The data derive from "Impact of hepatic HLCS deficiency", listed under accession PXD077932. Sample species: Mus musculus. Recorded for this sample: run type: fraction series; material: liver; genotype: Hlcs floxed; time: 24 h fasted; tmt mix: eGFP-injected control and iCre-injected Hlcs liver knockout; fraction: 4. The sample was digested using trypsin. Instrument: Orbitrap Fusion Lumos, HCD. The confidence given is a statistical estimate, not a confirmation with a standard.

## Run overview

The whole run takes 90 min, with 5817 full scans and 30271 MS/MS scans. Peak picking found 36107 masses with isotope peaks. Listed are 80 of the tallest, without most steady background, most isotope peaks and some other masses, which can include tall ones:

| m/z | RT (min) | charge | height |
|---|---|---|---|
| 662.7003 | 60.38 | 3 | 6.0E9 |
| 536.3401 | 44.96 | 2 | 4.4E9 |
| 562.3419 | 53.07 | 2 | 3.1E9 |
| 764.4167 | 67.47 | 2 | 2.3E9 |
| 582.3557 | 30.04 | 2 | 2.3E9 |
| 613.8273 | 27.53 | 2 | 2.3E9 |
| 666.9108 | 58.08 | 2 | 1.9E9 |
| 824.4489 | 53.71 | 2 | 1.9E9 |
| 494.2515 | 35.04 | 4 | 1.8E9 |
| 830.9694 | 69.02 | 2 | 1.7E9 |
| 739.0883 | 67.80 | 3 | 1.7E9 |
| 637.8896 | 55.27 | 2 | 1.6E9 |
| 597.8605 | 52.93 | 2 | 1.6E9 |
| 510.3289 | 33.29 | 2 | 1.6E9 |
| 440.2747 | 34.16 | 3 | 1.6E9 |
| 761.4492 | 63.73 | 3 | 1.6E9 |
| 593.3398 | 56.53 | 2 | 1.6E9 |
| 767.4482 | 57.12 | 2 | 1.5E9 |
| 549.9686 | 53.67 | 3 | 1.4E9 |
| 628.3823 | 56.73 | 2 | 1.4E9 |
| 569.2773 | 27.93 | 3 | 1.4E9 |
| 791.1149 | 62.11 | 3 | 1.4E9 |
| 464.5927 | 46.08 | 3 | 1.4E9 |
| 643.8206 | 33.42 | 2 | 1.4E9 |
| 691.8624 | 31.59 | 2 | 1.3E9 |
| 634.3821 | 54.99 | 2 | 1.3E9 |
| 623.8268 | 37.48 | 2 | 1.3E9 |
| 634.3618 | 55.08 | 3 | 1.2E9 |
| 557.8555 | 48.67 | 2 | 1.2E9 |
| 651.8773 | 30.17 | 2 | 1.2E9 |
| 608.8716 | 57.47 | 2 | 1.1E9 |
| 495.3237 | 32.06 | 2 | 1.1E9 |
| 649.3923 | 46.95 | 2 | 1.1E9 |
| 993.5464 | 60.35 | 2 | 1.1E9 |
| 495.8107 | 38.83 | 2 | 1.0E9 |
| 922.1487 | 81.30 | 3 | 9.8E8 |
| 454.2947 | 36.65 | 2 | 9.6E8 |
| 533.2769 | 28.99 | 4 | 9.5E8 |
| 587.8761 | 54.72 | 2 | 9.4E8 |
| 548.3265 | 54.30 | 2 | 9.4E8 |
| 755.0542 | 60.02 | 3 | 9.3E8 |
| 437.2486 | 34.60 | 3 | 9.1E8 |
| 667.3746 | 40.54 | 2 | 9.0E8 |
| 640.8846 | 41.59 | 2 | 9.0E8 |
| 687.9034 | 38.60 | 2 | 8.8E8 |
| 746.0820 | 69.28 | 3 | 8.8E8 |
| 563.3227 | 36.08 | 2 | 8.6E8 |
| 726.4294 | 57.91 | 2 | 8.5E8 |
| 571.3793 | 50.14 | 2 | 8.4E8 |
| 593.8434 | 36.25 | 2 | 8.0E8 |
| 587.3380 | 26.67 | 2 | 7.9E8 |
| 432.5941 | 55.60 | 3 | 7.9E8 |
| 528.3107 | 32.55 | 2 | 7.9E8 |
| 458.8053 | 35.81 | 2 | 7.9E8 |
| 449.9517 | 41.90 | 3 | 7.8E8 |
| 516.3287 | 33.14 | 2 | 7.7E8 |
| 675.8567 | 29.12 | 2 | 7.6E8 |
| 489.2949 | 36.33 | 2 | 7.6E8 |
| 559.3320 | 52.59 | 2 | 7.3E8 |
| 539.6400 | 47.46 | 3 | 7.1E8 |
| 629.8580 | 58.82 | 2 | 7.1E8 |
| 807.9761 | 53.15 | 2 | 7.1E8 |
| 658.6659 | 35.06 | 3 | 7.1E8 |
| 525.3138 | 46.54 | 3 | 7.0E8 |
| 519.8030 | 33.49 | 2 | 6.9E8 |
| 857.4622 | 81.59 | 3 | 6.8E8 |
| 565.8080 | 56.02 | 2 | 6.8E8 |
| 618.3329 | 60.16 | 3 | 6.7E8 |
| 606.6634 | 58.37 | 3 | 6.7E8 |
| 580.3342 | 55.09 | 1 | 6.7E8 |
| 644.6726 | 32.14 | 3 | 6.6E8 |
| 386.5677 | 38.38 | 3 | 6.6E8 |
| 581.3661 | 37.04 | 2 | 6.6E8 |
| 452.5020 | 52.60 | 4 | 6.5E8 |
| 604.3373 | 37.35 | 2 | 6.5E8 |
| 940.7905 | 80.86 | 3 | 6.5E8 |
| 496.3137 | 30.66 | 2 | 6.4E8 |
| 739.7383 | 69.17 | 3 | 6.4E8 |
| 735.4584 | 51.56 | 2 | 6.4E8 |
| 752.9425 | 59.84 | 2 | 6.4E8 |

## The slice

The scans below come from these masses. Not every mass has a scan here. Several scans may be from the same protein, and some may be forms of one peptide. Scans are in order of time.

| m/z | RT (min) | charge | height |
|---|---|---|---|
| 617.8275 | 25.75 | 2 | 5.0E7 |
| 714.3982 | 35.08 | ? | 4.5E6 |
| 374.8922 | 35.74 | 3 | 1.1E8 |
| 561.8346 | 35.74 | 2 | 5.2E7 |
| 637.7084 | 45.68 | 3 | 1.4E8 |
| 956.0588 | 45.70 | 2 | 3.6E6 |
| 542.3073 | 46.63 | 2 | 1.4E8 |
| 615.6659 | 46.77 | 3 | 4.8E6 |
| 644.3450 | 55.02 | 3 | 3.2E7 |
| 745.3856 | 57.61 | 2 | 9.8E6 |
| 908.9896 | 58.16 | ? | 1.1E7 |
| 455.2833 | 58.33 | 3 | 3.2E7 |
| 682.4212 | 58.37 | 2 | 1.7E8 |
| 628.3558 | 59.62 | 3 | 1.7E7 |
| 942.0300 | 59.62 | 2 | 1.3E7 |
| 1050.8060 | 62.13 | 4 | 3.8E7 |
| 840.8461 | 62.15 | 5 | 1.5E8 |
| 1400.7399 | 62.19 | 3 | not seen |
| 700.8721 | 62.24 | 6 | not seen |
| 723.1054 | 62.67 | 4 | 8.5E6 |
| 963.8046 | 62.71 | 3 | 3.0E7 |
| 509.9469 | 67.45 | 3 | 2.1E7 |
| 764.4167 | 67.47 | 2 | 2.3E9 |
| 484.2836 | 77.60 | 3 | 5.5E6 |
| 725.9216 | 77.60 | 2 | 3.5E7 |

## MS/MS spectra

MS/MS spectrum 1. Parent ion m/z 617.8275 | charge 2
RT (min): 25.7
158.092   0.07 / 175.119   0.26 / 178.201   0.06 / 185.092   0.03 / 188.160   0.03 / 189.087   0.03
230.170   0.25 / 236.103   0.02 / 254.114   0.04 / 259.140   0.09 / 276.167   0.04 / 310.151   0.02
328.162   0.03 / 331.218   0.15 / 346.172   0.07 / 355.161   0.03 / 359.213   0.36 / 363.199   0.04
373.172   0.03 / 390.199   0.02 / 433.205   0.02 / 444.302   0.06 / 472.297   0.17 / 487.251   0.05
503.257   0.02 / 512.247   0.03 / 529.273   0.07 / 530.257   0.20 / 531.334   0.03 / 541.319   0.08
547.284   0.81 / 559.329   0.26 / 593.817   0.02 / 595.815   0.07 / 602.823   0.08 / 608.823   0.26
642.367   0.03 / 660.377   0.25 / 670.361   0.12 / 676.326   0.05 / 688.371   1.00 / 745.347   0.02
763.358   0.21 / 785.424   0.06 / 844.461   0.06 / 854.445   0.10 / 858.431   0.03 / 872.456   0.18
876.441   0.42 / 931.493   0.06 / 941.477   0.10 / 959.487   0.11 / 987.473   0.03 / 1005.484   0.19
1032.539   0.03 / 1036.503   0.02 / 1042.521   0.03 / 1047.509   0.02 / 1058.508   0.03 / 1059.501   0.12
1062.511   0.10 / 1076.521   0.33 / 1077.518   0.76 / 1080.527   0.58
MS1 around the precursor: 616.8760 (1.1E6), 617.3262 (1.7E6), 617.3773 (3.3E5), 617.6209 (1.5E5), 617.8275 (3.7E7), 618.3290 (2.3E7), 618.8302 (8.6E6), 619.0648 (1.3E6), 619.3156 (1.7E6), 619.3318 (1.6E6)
Proposed sequence: [+229.1629]-ELSEPSSTR
Probability correct: 0.99
From: Carbamoyl-phosphate synthase [ammonia], mitochondrial (Cps1, Q8C196)
Ions assigned: 175.119 y1; 276.167 y2; 363.199 y3; 547.284 y5; 676.326 y6; 763.358 y7; 876.441 y8; 359.213 b1; 472.297 b2; 559.329 b3; 688.371 b4; 785.424 b5; 872.456 b6; 959.487 b7; 158.092 y1-NH3; 259.140 y2-NH3; 346.172 y3-NH3; 433.205 y4-NH3; 529.273 y5-H2O; 530.257 y5-NH3; 745.347 y7-H2O; 858.431 y8-H2O; 541.319 b3-H2O; 670.361 b4-H2O; 854.445 b6-H2O; 941.477 b7-H2O; 1042.521 b8-H2O; 331.218 a1; 444.302 a2; 531.334 a3; 660.377 a4; 844.461 a6; 931.493 a7; 608.823 precursor-H2O^2+; 185.092 int. PS; 189.087 int. ST; 373.172 int. PSST; 230.170 cleaved tag

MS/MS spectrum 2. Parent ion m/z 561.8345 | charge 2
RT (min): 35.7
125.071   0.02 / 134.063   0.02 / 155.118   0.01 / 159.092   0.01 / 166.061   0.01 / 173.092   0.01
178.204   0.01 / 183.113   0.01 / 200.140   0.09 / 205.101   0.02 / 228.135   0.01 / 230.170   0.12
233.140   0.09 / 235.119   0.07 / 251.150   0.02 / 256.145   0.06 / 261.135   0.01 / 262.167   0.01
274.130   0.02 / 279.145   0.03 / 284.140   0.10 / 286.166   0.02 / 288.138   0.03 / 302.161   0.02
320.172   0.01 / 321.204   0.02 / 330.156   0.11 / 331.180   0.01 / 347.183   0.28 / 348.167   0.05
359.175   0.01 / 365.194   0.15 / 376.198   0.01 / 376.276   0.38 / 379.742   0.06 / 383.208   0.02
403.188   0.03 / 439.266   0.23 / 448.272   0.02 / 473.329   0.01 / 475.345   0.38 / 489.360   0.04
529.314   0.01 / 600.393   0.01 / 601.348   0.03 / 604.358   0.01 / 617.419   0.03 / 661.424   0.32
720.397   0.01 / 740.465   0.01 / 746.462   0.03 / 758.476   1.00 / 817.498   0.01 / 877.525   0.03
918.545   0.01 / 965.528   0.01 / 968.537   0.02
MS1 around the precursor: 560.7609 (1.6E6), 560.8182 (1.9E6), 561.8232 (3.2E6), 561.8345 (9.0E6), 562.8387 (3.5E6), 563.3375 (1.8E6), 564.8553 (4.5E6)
Proposed sequence: NIHPWVK[+229.1629]
Probability correct: 0.98
From: Carbamoyl-phosphate synthase [ammonia], mitochondrial (Cps1, Q8C196)
Ions assigned: 376.276 y1; 475.345 y2; 661.424 y3; 758.476 y4; 379.742 y4^2+; 448.272 y5^2+; 228.135 b2; 365.194 b3; 740.465 y4-H2O; 347.183 b3-H2O; 348.167 b3-NH3; 200.140 a2; 235.119 int. HP; 251.150 int. IH; 256.145 int. PW-CO; 284.140 int. PW; 383.208 int. PWV; 159.092 imm W; 230.170 cleaved tag

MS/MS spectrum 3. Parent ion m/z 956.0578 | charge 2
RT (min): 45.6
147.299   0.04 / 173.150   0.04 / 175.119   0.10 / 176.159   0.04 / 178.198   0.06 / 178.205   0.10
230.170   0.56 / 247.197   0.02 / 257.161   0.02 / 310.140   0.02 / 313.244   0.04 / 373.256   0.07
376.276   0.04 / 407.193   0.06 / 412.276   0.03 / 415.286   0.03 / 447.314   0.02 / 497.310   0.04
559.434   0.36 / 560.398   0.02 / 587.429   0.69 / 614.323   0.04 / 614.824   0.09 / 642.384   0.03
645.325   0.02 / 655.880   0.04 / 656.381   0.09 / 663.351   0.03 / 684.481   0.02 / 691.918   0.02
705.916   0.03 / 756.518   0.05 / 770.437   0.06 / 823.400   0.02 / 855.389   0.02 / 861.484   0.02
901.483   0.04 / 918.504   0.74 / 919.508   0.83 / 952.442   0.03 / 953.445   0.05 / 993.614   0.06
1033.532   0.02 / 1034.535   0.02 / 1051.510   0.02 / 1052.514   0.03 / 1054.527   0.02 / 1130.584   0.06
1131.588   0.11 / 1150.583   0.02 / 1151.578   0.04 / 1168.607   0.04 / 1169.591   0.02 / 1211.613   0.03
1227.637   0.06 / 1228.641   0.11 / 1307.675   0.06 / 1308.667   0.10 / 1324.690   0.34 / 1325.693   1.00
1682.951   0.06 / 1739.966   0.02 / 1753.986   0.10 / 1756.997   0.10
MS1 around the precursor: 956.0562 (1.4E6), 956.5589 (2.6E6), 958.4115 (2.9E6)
Proposed sequence: [+229.1629]-K[+229.1629]PPPDGPYVEVVR
Probability correct: 0.99
From: Glutathione S-transferase A4 (Gsta4, P24472)
Ions assigned: 175.119 y1; 373.256 y3; 861.484 y7; 918.504 y8; 1033.532 y9; 1130.584 y10; 1227.637 y11; 614.323 y11^2+; 1324.690 y12; 587.429 b1; 684.481 b2; 993.614 b5; 655.880 b8^2+; 257.161 y2-NH3; 901.483 y8-NH3; 1307.675 y12-NH3; 559.434 a1; 310.140 int. PPD; 407.193 int. PPPD; 230.170 cleaved tag; 919.508 y8 iso1; 1034.535 y9 iso1; 1308.667 y12-NH3 iso1

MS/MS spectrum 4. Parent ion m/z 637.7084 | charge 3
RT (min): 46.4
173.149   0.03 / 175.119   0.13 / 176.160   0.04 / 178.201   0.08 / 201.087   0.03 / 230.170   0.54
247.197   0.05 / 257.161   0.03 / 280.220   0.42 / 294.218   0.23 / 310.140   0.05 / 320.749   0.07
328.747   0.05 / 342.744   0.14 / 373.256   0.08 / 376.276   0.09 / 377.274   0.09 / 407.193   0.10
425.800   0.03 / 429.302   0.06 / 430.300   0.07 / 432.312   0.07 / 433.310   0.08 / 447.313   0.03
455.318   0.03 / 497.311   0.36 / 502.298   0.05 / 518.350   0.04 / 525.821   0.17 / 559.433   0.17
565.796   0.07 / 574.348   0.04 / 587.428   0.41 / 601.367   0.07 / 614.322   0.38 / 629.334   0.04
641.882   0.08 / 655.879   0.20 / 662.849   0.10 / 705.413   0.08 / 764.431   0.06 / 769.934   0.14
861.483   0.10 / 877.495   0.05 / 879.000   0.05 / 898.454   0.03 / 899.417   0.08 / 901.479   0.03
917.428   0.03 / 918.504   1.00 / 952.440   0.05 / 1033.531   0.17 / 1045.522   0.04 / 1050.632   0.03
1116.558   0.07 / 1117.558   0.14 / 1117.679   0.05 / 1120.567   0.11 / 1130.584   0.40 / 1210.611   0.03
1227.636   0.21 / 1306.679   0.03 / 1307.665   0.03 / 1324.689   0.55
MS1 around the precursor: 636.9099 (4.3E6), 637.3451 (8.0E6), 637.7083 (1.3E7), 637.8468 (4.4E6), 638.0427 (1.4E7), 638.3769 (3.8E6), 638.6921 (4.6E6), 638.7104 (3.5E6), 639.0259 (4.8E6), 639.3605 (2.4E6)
Same neutral mass as scan 3, in a different charge state. The peaks in common include that scan's y3, y7, y8, y9, y10, y11, y11^2+ and y12.
Proposed sequence: [+229.1629]-K[+229.1629]PPPDGPYVEVVR
Probability correct: 0.99
From: Glutathione S-transferase A4 (Gsta4, P24472)
Ions assigned: 175.119 y1; 373.256 y3; 502.298 y4; 601.367 y5; 764.431 y6; 861.483 y7; 918.504 y8; 1033.531 y9; 1130.584 y10; 565.796 y10^2+; 1227.636 y11; 614.322 y11^2+; 1324.689 y12; 662.849 y12^2+; 587.428 b1; 294.218 b1^2+; 342.744 b2^2+; 497.311 b5^2+; 1050.632 b6; 525.821 b6^2+; 574.348 b7^2+; 655.879 b8^2+; 705.413 b9^2+; 769.934 b10^2+; 257.161 y2-NH3; 901.479 y8-NH3; 1210.611 y11-NH3; 1306.679 y12-H2O; 1307.665 y12-NH3; 559.433 a1; 310.140 int. PPD; 407.193 int. PPPD; 230.170 cleaved tag

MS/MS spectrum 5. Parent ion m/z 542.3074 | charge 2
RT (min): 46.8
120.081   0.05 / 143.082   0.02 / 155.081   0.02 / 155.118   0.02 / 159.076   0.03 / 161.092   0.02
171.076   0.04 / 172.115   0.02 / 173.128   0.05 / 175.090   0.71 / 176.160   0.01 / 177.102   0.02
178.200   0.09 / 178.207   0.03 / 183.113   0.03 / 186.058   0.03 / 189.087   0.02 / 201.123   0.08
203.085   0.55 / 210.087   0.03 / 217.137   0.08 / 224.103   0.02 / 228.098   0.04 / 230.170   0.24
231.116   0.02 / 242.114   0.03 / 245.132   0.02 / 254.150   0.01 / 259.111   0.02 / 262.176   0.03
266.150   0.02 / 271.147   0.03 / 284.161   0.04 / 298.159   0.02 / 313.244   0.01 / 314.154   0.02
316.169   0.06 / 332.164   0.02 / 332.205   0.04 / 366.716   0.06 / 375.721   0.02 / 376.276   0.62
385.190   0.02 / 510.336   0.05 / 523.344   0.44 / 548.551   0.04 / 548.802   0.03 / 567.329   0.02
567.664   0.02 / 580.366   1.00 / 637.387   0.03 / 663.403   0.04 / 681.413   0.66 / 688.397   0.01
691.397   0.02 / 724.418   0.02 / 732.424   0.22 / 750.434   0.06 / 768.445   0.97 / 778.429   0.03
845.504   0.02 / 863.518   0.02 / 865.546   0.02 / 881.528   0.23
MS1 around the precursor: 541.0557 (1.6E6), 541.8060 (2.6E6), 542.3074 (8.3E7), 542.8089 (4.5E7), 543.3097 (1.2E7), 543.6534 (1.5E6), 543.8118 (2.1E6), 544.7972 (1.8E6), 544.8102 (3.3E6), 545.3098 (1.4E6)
Proposed sequence: AMLSTGFK[+229.1629]
Probability correct: 0.99
From: Carbamoyl-phosphate synthase [ammonia], mitochondrial (Cps1, Q8C196) (or a close relative)
Ions assigned: 376.276 y1; 523.344 y2; 580.366 y3; 681.413 y4; 768.445 y5; 881.528 y6; 203.085 b2; 316.169 b3; 663.403 y4-H2O; 332.205 y4-H2O^2+; 750.434 y5-H2O; 375.721 y5-H2O^2+; 863.518 y6-H2O; 298.159 b3-H2O; 385.190 b4-H2O; 175.090 a2; 159.076 int. TG; 161.092 int. ST-CO; 171.076 int. ST-H2O; 173.128 int. LS-CO; 183.113 int. LS-H2O; 189.087 int. ST; 201.123 int. LS; 217.137 int. ML-CO; 245.132 int. ML; 314.154 int. MLS-H2O; 332.164 int. MLS; 120.081 imm F; 230.170 cleaved tag

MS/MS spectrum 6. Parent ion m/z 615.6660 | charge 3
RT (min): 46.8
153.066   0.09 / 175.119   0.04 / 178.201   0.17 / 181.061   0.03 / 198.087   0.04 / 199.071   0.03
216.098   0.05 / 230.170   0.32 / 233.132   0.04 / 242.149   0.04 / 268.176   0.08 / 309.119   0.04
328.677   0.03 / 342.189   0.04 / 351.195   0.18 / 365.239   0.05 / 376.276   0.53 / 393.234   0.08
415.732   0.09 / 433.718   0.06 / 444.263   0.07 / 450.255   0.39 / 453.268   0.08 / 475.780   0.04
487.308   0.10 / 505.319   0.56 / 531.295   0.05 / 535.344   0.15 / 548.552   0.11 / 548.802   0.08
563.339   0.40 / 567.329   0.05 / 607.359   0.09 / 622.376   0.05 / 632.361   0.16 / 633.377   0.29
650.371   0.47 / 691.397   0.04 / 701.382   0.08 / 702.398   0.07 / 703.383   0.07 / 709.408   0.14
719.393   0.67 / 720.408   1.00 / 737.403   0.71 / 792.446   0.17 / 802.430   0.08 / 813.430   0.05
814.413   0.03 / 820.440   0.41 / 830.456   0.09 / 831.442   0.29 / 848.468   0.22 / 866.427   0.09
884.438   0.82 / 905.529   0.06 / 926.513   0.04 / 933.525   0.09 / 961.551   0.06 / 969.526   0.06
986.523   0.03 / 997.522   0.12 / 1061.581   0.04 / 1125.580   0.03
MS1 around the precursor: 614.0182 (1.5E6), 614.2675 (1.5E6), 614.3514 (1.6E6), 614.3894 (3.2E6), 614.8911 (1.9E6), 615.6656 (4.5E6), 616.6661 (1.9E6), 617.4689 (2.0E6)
Proposed sequence: [+229.1629]-YGISSM[+15.9949]IQSQEK[+229.1629]
Probability correct: 0.99
From: Aspartate--tRNA ligase, cytoplasmic (Dars1, Q922B2)
Ions assigned: 376.276 y1; 505.319 y2; 633.377 y3; 720.408 y4; 848.468 y5; 961.551 y6; 393.234 b1; 450.255 b2; 563.339 b3; 650.371 b4; 737.403 b5; 884.438 b6; 997.522 b7; 1125.580 b8; 487.308 y2-H2O; 702.398 y4-H2O; 703.383 y4-NH3; 830.456 y5-H2O; 831.442 y5-NH3; 415.732 y5-H2O^2+; 632.361 b4-H2O; 719.393 b5-H2O; 820.440 b6-CH4SO; 866.427 b6-H2O; 933.525 b7-CH4SO; 1061.581 b8-CH4SO; 365.239 a1; 535.344 a3; 622.376 a4; 709.408 a5; 969.526 a7; 198.087 int. QS-H2O; 216.098 int. QS; 242.149 int. IQ; 230.170 cleaved tag

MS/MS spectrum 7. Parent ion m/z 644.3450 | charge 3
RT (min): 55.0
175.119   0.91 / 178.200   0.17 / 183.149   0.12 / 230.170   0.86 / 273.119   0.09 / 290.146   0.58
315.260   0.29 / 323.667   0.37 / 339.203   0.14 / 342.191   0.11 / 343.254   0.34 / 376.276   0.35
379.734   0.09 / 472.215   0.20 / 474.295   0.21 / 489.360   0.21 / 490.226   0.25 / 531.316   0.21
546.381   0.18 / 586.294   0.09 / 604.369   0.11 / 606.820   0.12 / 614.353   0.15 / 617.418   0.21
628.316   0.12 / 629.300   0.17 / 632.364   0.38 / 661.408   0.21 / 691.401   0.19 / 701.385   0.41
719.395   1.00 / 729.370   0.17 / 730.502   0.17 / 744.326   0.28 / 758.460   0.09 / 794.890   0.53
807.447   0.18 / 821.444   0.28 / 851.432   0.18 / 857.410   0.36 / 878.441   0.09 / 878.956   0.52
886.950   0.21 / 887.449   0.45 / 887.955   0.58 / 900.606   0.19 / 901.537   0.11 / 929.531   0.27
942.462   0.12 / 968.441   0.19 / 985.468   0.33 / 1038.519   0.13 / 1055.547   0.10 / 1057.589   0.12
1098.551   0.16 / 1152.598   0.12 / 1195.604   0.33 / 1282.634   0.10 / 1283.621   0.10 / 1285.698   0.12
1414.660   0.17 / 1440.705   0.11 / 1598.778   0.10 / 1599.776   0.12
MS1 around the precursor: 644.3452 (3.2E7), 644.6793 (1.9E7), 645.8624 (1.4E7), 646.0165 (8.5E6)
Proposed sequence: [+229.1629]-IMGTSPLQIDRAEDR
Probability correct: 0.99
From: Carbamoyl-phosphate synthase [ammonia], mitochondrial (Cps1, Q8C196)
Ions assigned: 175.119 y1; 290.146 y2; 490.226 y4; 323.667 y5^2+; 606.820 y10^2+; 729.370 y13^2+; 794.890 y14^2+; 343.254 b1; 474.295 b2; 531.316 b3; 632.364 b4; 719.395 b5; 929.531 b7; 1057.589 b8; 1285.698 b10; 821.444 b13^2+; 878.956 b14^2+; 273.119 y2-NH3; 472.215 y4-H2O; 628.316 y5-H2O; 629.300 y5-NH3; 744.326 y6-NH3; 857.410 y7-NH3; 985.468 y8-NH3; 1098.551 y9-NH3; 1195.604 y10-NH3; 1282.634 y11-NH3; 1440.705 y13-NH3; 614.353 b4-H2O; 701.385 b5-H2O; 315.260 a1; 604.369 a4; 691.401 a5; 901.537 a7; 339.203 int. PLQ; 230.170 cleaved tag

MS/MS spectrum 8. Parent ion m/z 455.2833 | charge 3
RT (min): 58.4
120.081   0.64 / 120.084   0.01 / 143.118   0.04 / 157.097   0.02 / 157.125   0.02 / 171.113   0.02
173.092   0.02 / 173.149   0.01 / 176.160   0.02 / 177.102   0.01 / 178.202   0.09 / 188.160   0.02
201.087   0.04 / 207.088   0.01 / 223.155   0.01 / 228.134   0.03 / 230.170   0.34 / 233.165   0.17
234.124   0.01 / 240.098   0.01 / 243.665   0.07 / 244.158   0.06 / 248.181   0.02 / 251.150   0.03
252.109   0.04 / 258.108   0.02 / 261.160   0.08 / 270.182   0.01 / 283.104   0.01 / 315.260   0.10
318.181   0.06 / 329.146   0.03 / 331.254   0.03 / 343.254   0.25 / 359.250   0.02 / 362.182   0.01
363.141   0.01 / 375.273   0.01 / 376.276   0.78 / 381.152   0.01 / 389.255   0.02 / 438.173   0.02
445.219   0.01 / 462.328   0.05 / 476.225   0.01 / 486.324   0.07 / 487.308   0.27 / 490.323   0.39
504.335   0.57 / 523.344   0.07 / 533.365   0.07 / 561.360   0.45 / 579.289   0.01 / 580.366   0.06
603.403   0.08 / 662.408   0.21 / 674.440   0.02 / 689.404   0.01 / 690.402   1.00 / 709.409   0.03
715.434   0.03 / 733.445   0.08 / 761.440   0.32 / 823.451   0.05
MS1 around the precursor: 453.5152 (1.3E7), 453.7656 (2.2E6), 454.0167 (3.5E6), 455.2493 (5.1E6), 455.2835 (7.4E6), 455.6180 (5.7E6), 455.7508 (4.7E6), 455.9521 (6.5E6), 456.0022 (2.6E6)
Proposed sequence: [+229.1629]-LFAEAVQK[+229.1629]
Probability correct: 0.99
From: Carbamoyl-phosphate synthase [ammonia], mitochondrial (Cps1, Q8C196)
Ions assigned: 376.276 y1; 504.335 y2; 603.403 y3; 674.440 y4; 343.254 b1; 490.323 b2; 561.360 b3; 690.402 b4; 761.440 b5; 359.250 y1-NH3; 486.324 y2-H2O; 487.308 y2-NH3; 244.158 y2-NH3^2+; 315.260 a1; 462.328 a2; 533.365 a3; 662.408 a4; 733.445 a5; 143.118 int. AV-CO; 171.113 int. AV; 173.092 int. AE-CO; 201.087 int. AE; 228.134 int. VQ; 120.081 imm F; 230.170 cleaved tag

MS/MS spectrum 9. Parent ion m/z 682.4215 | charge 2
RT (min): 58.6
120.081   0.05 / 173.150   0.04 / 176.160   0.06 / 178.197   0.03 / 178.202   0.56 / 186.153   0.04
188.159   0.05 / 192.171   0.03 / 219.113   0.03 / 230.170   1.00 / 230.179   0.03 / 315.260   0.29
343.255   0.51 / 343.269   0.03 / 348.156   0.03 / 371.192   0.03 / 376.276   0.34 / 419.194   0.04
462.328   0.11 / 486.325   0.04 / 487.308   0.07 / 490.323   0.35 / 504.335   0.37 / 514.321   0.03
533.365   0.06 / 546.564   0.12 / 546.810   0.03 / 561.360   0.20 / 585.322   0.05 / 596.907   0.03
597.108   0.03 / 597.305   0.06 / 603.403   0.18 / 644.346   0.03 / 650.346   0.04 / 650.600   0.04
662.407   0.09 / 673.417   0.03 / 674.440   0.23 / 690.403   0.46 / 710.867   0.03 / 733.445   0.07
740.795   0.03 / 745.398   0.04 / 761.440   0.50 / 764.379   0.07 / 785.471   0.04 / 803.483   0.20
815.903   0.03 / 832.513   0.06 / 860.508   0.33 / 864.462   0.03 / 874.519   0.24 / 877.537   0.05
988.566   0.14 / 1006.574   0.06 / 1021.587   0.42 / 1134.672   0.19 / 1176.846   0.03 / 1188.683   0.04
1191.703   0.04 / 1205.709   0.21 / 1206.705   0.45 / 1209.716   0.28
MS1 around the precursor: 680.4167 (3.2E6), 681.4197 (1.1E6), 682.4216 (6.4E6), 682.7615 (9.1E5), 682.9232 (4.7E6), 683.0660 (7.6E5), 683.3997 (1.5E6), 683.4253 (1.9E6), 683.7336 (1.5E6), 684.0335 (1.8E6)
The same neutral mass as scan 8, in a different charge state and at about the same time. The peaks in common include scan 8's b2, b3, b4, b5, y1, y2, y3 and y4.
Proposed sequence: [+229.1629]-LFAEAVQK[+229.1629]
Probability correct: 0.99
From: Carbamoyl-phosphate synthase [ammonia], mitochondrial (Cps1, Q8C196)
Ions assigned: 376.276 y1; 504.335 y2; 603.403 y3; 674.440 y4; 803.483 y5; 874.519 y6; 1021.587 y7; 343.255 b1; 490.323 b2; 561.360 b3; 690.403 b4; 761.440 b5; 860.508 b6; 988.566 b7; 486.325 y2-H2O; 487.308 y2-NH3; 785.471 y5-H2O; 315.260 a1; 462.328 a2; 533.365 a3; 662.407 a4; 733.445 a5; 832.513 a6; 673.417 precursor-H2O^2+; 219.113 int. FA; 348.156 int. FAE; 371.192 int. AEAV; 419.194 int. FAEA; 120.081 imm F; 230.170 cleaved tag

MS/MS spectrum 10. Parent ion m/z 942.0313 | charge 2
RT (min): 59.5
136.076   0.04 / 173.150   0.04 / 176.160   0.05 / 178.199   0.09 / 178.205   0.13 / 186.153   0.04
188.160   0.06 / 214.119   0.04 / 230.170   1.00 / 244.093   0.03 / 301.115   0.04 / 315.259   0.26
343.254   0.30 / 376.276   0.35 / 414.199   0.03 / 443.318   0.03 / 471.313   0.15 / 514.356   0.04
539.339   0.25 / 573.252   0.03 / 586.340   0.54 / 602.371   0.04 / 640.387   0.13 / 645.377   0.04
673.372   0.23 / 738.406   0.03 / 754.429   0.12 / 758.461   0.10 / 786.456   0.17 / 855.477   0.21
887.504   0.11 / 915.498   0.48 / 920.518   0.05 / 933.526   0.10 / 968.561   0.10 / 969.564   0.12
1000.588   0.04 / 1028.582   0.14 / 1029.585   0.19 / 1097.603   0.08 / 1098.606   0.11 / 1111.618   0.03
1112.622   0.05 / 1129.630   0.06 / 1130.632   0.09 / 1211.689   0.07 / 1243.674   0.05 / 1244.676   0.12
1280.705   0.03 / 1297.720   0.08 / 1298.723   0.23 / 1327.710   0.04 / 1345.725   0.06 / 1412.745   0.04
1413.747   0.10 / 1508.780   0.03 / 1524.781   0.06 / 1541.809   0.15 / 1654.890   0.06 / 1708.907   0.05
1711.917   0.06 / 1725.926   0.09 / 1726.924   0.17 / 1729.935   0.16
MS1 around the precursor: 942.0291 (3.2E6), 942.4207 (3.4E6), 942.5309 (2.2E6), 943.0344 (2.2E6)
Proposed sequence: [+229.1629]-IQDSLEITNTYK[+229.1629]
Probability correct: 0.99
From: Long-chain fatty acid transport protein 5 (Slc27a5, Q4LDG0)
Ions assigned: 376.276 y1; 539.339 y2; 640.387 y3; 754.429 y4; 855.477 y5; 968.561 y6; 1097.603 y7; 1297.720 y9; 1412.745 y10; 343.254 b1; 471.313 b2; 586.340 b3; 673.372 b4; 786.456 b5; 915.498 b6; 1028.582 b7; 1129.630 b8; 1243.674 b9; 1280.705 y9-NH3; 1111.618 b8-H2O; 315.259 a1; 443.318 a2; 645.377 a4; 758.461 a5; 887.504 a6; 1000.588 a7; 244.093 int. QD; 136.076 imm Y; 230.170 cleaved tag; 969.564 y6 iso1

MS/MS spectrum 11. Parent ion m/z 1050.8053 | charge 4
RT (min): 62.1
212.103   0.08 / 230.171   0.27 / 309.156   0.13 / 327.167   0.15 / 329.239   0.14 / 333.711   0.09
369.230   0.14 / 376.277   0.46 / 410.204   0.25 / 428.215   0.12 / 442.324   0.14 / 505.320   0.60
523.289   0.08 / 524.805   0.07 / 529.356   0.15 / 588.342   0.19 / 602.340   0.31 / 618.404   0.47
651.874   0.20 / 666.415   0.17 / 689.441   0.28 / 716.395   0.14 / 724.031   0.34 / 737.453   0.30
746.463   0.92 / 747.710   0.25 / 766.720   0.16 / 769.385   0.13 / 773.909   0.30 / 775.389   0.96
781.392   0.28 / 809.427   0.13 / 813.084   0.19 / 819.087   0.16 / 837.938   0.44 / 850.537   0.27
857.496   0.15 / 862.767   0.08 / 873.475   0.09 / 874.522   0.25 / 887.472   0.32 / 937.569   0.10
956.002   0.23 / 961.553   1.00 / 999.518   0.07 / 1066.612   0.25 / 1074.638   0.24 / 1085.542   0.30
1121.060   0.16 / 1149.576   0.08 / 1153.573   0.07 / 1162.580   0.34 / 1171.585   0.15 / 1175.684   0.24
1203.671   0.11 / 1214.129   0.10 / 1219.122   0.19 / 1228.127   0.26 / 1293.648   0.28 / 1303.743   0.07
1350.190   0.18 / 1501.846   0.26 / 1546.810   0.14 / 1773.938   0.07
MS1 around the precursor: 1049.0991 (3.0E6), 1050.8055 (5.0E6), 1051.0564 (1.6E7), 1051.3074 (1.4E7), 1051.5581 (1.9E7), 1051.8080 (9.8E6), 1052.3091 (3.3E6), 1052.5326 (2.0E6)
Proposed sequence: [+229.1629]-VISHAISEHVEDAGVHSGDATLMLPTQTISQGAIEK[+229.1629]
Probability correct: 0.99
From: Carbamoyl-phosphate synthase [ammonia], mitochondrial (Cps1, Q8C196)
Ions assigned: 376.277 y1; 505.320 y2; 618.404 y3; 689.441 y4; 746.463 y5; 874.522 y6; 961.553 y7; 1074.638 y8; 1175.684 y9; 588.342 y9^2+; 1303.743 y10; 1501.846 y12; 329.239 b1; 442.324 b2; 529.356 b3; 666.415 b4; 333.711 b4^2+; 737.453 b5; 369.230 b5^2+; 850.537 b6; 937.569 b7; 1066.612 b8; 1203.671 b9; 602.340 b9^2+; 651.874 b10^2+; 716.395 b11^2+; 1546.810 b12; 773.909 b12^2+; 809.427 b13^2+; 837.938 b14^2+; 1773.938 b15; 887.472 b15^2+; 956.002 b16^2+; 999.518 b17^2+; 1085.542 b19^2+; 724.031 b19^3+; 1121.060 b20^2+; 747.710 b20^3+; 1171.585 b21^2+; 781.392 b21^3+; 1228.127 b22^2+; 819.087 b22^3+; 1293.648 b23^2+; 862.767 b23^3+; 1350.190 b24^2+; 857.496 y6-NH3; 524.805 b8-H2O^2+; 1162.580 b21-H2O^2+; 1219.122 b22-H2O^2+; 309.156 int. PTQ-H2O; 327.167 int. PTQ; 428.215 int. PTQT; 230.171 cleaved tag

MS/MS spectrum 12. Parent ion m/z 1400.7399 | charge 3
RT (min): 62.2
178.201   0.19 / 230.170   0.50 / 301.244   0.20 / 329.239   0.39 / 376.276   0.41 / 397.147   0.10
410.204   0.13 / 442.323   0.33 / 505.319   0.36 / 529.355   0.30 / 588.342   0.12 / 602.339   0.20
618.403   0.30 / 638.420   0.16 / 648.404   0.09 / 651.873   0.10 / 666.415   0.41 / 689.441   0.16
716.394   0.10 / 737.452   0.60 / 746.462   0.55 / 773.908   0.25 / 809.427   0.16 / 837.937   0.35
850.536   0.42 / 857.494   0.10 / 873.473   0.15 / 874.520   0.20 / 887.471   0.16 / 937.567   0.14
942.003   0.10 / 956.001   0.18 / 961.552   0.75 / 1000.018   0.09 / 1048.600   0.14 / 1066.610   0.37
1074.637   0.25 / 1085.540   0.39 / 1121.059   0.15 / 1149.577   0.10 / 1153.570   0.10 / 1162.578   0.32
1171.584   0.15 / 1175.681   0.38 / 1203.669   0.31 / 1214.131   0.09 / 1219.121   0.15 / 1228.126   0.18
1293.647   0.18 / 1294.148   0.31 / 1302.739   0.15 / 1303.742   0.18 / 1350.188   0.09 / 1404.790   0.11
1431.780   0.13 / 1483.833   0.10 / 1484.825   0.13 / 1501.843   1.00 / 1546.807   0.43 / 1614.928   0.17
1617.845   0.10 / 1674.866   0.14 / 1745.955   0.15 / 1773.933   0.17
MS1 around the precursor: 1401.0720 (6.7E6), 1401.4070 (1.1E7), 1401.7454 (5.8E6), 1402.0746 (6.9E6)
The same neutral mass as scan 11, at another charge and at about the same time. Shared peaks include scan 11's y5, y6, y7, y8, y9, y9^2+, y10 and y12.
Proposed sequence: [+229.1629]-VISHAISEHVEDAGVHSGDATLMLPTQTISQGAIEK[+229.1629]
Probability correct: 0.99
From: Carbamoyl-phosphate synthase [ammonia], mitochondrial (Cps1, Q8C196)
Ions assigned: 376.276 y1; 505.319 y2; 618.403 y3; 689.441 y4; 746.462 y5; 874.520 y6; 961.552 y7; 1074.637 y8; 1175.681 y9; 588.342 y9^2+; 1303.742 y10; 1404.790 y11; 1501.843 y12; 1614.928 y13; 1745.955 y14; 329.239 b1; 442.323 b2; 529.355 b3; 666.415 b4; 737.452 b5; 850.536 b6; 937.567 b7; 1066.610 b8; 1203.669 b9; 602.339 b9^2+; 1302.739 b10; 651.873 b10^2+; 1431.780 b11; 716.394 b11^2+; 1546.807 b12; 773.908 b12^2+; 1617.845 b13; 809.427 b13^2+; 1674.866 b14; 837.937 b14^2+; 1773.933 b15; 887.471 b15^2+; 956.001 b16^2+; 1085.540 b19^2+; 1121.059 b20^2+; 1171.584 b21^2+; 1228.126 b22^2+; 1293.647 b23^2+; 1350.188 b24^2+; 857.494 y6-NH3; 1483.833 y12-H2O; 1484.825 y12-NH3; 648.404 b4-H2O; 1048.600 b8-H2O; 1162.578 b21-H2O^2+; 1219.121 b22-H2O^2+; 301.244 a1; 638.420 a4; 397.147 int. HSGD; 230.170 cleaved tag; 1294.148 b23^2+ iso1

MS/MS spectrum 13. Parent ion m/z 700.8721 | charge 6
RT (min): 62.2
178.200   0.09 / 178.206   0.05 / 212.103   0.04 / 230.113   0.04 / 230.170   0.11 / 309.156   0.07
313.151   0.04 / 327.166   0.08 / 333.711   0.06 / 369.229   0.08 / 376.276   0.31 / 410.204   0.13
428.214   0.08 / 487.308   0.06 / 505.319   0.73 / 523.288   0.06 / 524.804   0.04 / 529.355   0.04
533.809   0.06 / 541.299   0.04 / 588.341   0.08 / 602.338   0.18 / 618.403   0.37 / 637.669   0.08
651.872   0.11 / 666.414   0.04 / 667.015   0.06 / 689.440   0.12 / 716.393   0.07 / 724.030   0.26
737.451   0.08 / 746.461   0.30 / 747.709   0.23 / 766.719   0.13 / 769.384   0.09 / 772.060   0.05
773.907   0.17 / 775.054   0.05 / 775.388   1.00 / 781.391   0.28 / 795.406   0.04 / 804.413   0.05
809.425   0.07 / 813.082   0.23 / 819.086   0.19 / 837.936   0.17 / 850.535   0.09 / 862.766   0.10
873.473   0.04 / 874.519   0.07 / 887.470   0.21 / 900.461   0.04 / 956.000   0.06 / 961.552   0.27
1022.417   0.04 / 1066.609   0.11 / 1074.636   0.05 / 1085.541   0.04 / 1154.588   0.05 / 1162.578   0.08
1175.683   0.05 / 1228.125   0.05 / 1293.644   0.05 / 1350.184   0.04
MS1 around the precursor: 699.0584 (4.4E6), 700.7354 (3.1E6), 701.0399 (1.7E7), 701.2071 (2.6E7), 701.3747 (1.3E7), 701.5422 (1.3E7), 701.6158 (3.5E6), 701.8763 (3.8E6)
The same neutral mass as scan 11, in a different charge state and at about the same time. Recurring here: scan 11's y3, y4, y5, y6, y7, y8, y9 and y9^2+.
Proposed sequence: [+229.1629]-VISHAISEHVEDAGVHSGDATLMLPTQTISQGAIEK[+229.1629]
Probability correct: 0.99
From: Carbamoyl-phosphate synthase [ammonia], mitochondrial (Cps1, Q8C196)
Ions assigned: 376.276 y1; 505.319 y2; 618.403 y3; 689.440 y4; 746.461 y5; 874.519 y6; 961.552 y7; 1074.636 y8; 1175.683 y9; 588.341 y9^2+; 529.355 b3; 666.414 b4; 333.711 b4^2+; 737.451 b5; 369.229 b5^2+; 850.535 b6; 1066.609 b8; 533.809 b8^2+; 602.338 b9^2+; 651.872 b10^2+; 716.393 b11^2+; 773.907 b12^2+; 809.425 b13^2+; 837.936 b14^2+; 887.470 b15^2+; 956.000 b16^2+; 637.669 b16^3+; 1085.541 b19^2+; 724.030 b19^3+; 747.709 b20^3+; 781.391 b21^3+; 1228.125 b22^2+; 819.086 b22^3+; 1293.644 b23^2+; 862.766 b23^3+; 1350.184 b24^2+; 900.461 b24^3+; 487.308 y2-H2O; 524.804 b8-H2O^2+; 1162.578 b21-H2O^2+; 212.103 int. TQ-H2O; 230.113 int. TQ; 309.156 int. PTQ-H2O; 327.166 int. PTQ; 428.214 int. PTQT; 541.299 int. PTQTI; 230.170 cleaved tag

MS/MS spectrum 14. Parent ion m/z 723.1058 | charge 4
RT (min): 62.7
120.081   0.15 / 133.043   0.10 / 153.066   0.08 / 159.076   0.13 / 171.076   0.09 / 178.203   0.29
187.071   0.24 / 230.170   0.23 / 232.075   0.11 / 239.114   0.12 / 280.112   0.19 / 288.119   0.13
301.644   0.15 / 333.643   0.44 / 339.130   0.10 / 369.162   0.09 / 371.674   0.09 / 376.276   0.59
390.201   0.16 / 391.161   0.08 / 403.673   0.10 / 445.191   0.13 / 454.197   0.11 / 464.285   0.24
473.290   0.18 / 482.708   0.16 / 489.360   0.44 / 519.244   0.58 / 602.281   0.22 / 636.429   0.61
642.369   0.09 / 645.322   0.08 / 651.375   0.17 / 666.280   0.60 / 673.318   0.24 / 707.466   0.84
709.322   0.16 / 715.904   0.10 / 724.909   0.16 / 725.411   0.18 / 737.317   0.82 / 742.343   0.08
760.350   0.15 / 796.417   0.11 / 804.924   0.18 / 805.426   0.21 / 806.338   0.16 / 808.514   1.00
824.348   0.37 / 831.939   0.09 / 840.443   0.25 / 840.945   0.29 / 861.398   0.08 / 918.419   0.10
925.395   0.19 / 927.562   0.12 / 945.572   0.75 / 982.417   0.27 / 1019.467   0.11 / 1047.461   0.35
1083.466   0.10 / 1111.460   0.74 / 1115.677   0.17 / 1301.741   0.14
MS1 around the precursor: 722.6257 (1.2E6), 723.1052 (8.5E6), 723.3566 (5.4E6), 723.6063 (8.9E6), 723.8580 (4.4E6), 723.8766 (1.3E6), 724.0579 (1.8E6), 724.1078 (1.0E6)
Proposed sequence: [+229.1629]-C[+57.0215]EM[+15.9949]ASTGEVAC[+57.0215]FGEGIHTAFLK[+229.1629]
Probability correct: 0.99
From: Carbamoyl-phosphate synthase [ammonia], mitochondrial (Cps1, Q8C196)
Ions assigned: 376.276 y1; 489.360 y2; 636.429 y3; 707.466 y4; 808.514 y5; 945.572 y6; 473.290 y6^2+; 1115.677 y8; 1301.741 y10; 651.375 y10^2+; 724.909 y11^2+; 804.924 y12^2+; 840.443 y13^2+; 390.201 b1; 519.244 b2; 666.280 b3; 737.317 b4; 824.348 b5; 925.395 b6; 982.417 b7; 1111.460 b8; 927.562 y6-H2O; 464.285 y6-H2O^2+; 642.369 y10-H2O^2+; 715.904 y11-H2O^2+; 796.417 y12-NH3^2+; 602.281 b3-CH4SO; 673.318 b4-CH4SO; 760.350 b5-CH4SO; 806.338 b5-H2O; 861.398 b6-CH4SO; 918.419 b7-CH4SO; 1047.461 b8-CH4SO; 709.322 a4; 1083.466 a8; 159.076 int. AS; 187.071 int. GE; 232.075 int. AC[+57.0215]; 239.114 int. HT; 288.119 int. TGE; 391.161 int. FGEG; 120.081 imm F; 133.043 imm C(cam); 230.170 cleaved tag; 725.411 y11^2+ iso1; 805.426 y12^2+ iso1; 840.945 y13^2+ iso1

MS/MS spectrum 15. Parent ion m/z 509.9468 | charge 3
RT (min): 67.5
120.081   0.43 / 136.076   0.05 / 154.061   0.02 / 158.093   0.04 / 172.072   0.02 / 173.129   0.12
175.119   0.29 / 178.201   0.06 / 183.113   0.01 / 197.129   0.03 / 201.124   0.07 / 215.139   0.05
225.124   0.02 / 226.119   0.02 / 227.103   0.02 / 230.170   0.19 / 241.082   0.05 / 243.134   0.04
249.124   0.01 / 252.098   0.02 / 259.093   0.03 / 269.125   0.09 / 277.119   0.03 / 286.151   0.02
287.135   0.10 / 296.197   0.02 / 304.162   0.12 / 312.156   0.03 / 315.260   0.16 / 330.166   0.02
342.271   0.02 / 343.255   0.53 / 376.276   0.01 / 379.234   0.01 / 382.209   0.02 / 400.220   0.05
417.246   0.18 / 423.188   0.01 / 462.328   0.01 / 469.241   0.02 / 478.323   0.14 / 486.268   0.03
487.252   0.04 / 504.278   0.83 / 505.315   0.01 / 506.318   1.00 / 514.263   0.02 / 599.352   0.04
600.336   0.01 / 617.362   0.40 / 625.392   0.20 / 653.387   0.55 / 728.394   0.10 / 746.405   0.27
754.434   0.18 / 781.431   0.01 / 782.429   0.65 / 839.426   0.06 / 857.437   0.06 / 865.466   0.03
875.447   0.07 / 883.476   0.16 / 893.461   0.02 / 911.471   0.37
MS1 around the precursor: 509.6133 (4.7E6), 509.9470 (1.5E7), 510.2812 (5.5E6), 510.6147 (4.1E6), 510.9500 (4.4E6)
Proposed sequence: [+229.1629]-LYFEELSLER
Probability correct: 0.99
From: Carbamoyl-phosphate synthase [ammonia], mitochondrial (Cps1, Q8C196)
Ions assigned: 175.119 y1; 304.162 y2; 417.246 y3; 504.278 y4; 617.362 y5; 746.405 y6; 875.447 y7; 343.255 b1; 506.318 b2; 653.387 b3; 782.429 b4; 911.471 b5; 158.093 y1-NH3; 286.151 y2-H2O; 287.135 y2-NH3; 400.220 y3-NH3; 486.268 y4-H2O; 487.252 y4-NH3; 599.352 y5-H2O; 600.336 y5-NH3; 728.394 y6-H2O; 857.437 y7-H2O; 893.461 b5-H2O; 315.260 a1; 478.323 a2; 625.392 a3; 754.434 a4; 883.476 a5; 173.129 int. LS-CO; 183.113 int. LS-H2O; 201.124 int. LS; 215.139 int. EL-CO; 225.124 int. EL-H2O; 241.082 int. EE-H2O; 243.134 int. EL; 249.124 int. FE-CO; 259.093 int. EE; 277.119 int. FE; 312.156 int. ELS-H2O; 330.166 int. ELS; 120.081 imm F; 136.076 imm Y; 230.170 cleaved tag

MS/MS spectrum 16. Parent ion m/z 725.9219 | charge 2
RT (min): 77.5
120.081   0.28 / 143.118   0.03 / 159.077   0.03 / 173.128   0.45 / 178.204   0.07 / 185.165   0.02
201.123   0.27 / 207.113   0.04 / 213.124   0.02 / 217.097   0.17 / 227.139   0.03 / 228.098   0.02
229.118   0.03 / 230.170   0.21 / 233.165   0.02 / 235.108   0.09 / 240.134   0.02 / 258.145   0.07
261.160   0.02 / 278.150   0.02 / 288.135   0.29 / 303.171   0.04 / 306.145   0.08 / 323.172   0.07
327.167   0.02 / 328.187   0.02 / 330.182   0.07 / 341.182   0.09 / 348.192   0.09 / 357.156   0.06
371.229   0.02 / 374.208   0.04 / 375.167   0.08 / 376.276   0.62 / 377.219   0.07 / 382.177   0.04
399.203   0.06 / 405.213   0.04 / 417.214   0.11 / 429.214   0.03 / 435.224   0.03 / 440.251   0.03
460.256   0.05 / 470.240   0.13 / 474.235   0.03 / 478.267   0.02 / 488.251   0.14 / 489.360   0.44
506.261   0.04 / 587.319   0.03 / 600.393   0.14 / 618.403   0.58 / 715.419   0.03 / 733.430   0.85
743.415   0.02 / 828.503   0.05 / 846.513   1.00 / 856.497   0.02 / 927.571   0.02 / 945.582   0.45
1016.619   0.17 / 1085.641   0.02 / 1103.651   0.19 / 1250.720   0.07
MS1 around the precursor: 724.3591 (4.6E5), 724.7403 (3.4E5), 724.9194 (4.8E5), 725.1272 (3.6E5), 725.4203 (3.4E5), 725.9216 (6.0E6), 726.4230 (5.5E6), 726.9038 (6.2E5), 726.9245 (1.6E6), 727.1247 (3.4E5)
Proposed sequence: SIFSAVLDELK[+229.1629]
Probability correct: 0.99
From: Carbamoyl-phosphate synthase [ammonia], mitochondrial (Cps1, Q8C196)
Ions assigned: 376.276 y1; 489.360 y2; 618.403 y3; 733.430 y4; 846.513 y5; 945.582 y6; 1016.619 y7; 1103.651 y8; 1250.720 y9; 201.123 b2; 348.192 b3; 435.224 b4; 506.261 b5; 600.393 y3-H2O; 715.419 y4-H2O; 828.503 y5-H2O; 927.571 y6-H2O; 1085.641 y8-H2O; 330.182 b3-H2O; 417.214 b4-H2O; 488.251 b5-H2O; 587.319 b6-H2O; 173.128 a2; 478.267 a5; 159.077 int. SA; 207.113 int. FS-CO; 217.097 int. FS-H2O; 229.118 int. LD; 233.165 int. IF-CO; 235.108 int. FS; 240.134 int. SAV-H2O; 258.145 int. SAV; 261.160 int. IF; 288.135 int. FSA-H2O; 306.145 int. FSA; 328.187 int. VLD; 371.229 int. SAVL; 405.213 int. FSAV; 120.081 imm F; 230.170 cleaved tag

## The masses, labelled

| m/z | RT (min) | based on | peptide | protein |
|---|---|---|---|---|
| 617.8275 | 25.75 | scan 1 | [+229.1629]-ELSEPSSTR | Cps1 |
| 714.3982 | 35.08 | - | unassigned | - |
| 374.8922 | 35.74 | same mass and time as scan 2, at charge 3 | NIHPWVK[+229.1629] | Cps1 |
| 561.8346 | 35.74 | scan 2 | NIHPWVK[+229.1629] | Cps1 |
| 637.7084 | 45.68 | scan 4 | [+229.1629]-K[+229.1629]PPPDGPYVEVVR | Gsta4 |
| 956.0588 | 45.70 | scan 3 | [+229.1629]-K[+229.1629]PPPDGPYVEVVR | Gsta4 |
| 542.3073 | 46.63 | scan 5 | AMLSTGFK[+229.1629] | Cps1 (or a close relative) |
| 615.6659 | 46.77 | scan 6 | [+229.1629]-YGISSM[+15.9949]IQSQEK[+229.1629] | Dars1 |
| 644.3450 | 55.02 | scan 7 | [+229.1629]-IMGTSPLQIDRAEDR | Cps1 |
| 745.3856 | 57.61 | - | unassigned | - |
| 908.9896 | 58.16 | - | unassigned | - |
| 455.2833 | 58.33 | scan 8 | [+229.1629]-LFAEAVQK[+229.1629] | Cps1 |
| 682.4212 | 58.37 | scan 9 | [+229.1629]-LFAEAVQK[+229.1629] | Cps1 |
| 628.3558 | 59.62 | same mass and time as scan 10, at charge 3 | [+229.1629]-IQDSLEITNTYK[+229.1629] | Slc27a5 |
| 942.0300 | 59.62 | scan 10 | [+229.1629]-IQDSLEITNTYK[+229.1629] | Slc27a5 |
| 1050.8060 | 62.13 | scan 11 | [+229.1629]-VISHAISEHVEDAGVHSGDATLMLPTQTISQGAIEK[+229.1629] | Cps1 |
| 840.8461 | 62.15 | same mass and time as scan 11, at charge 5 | [+229.1629]-VISHAISEHVEDAGVHSGDATLMLPTQTISQGAIEK[+229.1629] | Cps1 |
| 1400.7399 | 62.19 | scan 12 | [+229.1629]-VISHAISEHVEDAGVHSGDATLMLPTQTISQGAIEK[+229.1629] | Cps1 |
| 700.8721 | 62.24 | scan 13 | [+229.1629]-VISHAISEHVEDAGVHSGDATLMLPTQTISQGAIEK[+229.1629] | Cps1 |
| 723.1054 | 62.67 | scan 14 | [+229.1629]-C[+57.0215]EM[+15.9949]ASTGEVAC[+57.0215]FGEGIHTAFLK[+229.1629] | Cps1 |
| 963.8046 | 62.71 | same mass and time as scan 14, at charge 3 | [+229.1629]-C[+57.0215]EM[+15.9949]ASTGEVAC[+57.0215]FGEGIHTAFLK[+229.1629] | Cps1 |
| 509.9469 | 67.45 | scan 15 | [+229.1629]-LYFEELSLER | Cps1 |
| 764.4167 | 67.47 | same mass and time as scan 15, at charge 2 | [+229.1629]-LYFEELSLER | Cps1 |
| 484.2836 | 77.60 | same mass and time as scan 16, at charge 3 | SIFSAVLDELK[+229.1629] | Cps1 |
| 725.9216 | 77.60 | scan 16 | SIFSAVLDELK[+229.1629] | Cps1 |

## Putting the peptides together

- Scans 1, 2, 5, 7, 8, 9, 11, 12, 13, 14, 15 and 16: 9 peptides of Carbamoyl-phosphate synthase [ammonia], mitochondrial (Cps1, Q8C196). These scans cover residues 842-850, 936-942, 1030-1039, 1075-1100, 1187-1222, 1327-1356 and 1472-1479 of its 1500 residues. 1 of the peptides could also come from a close relative.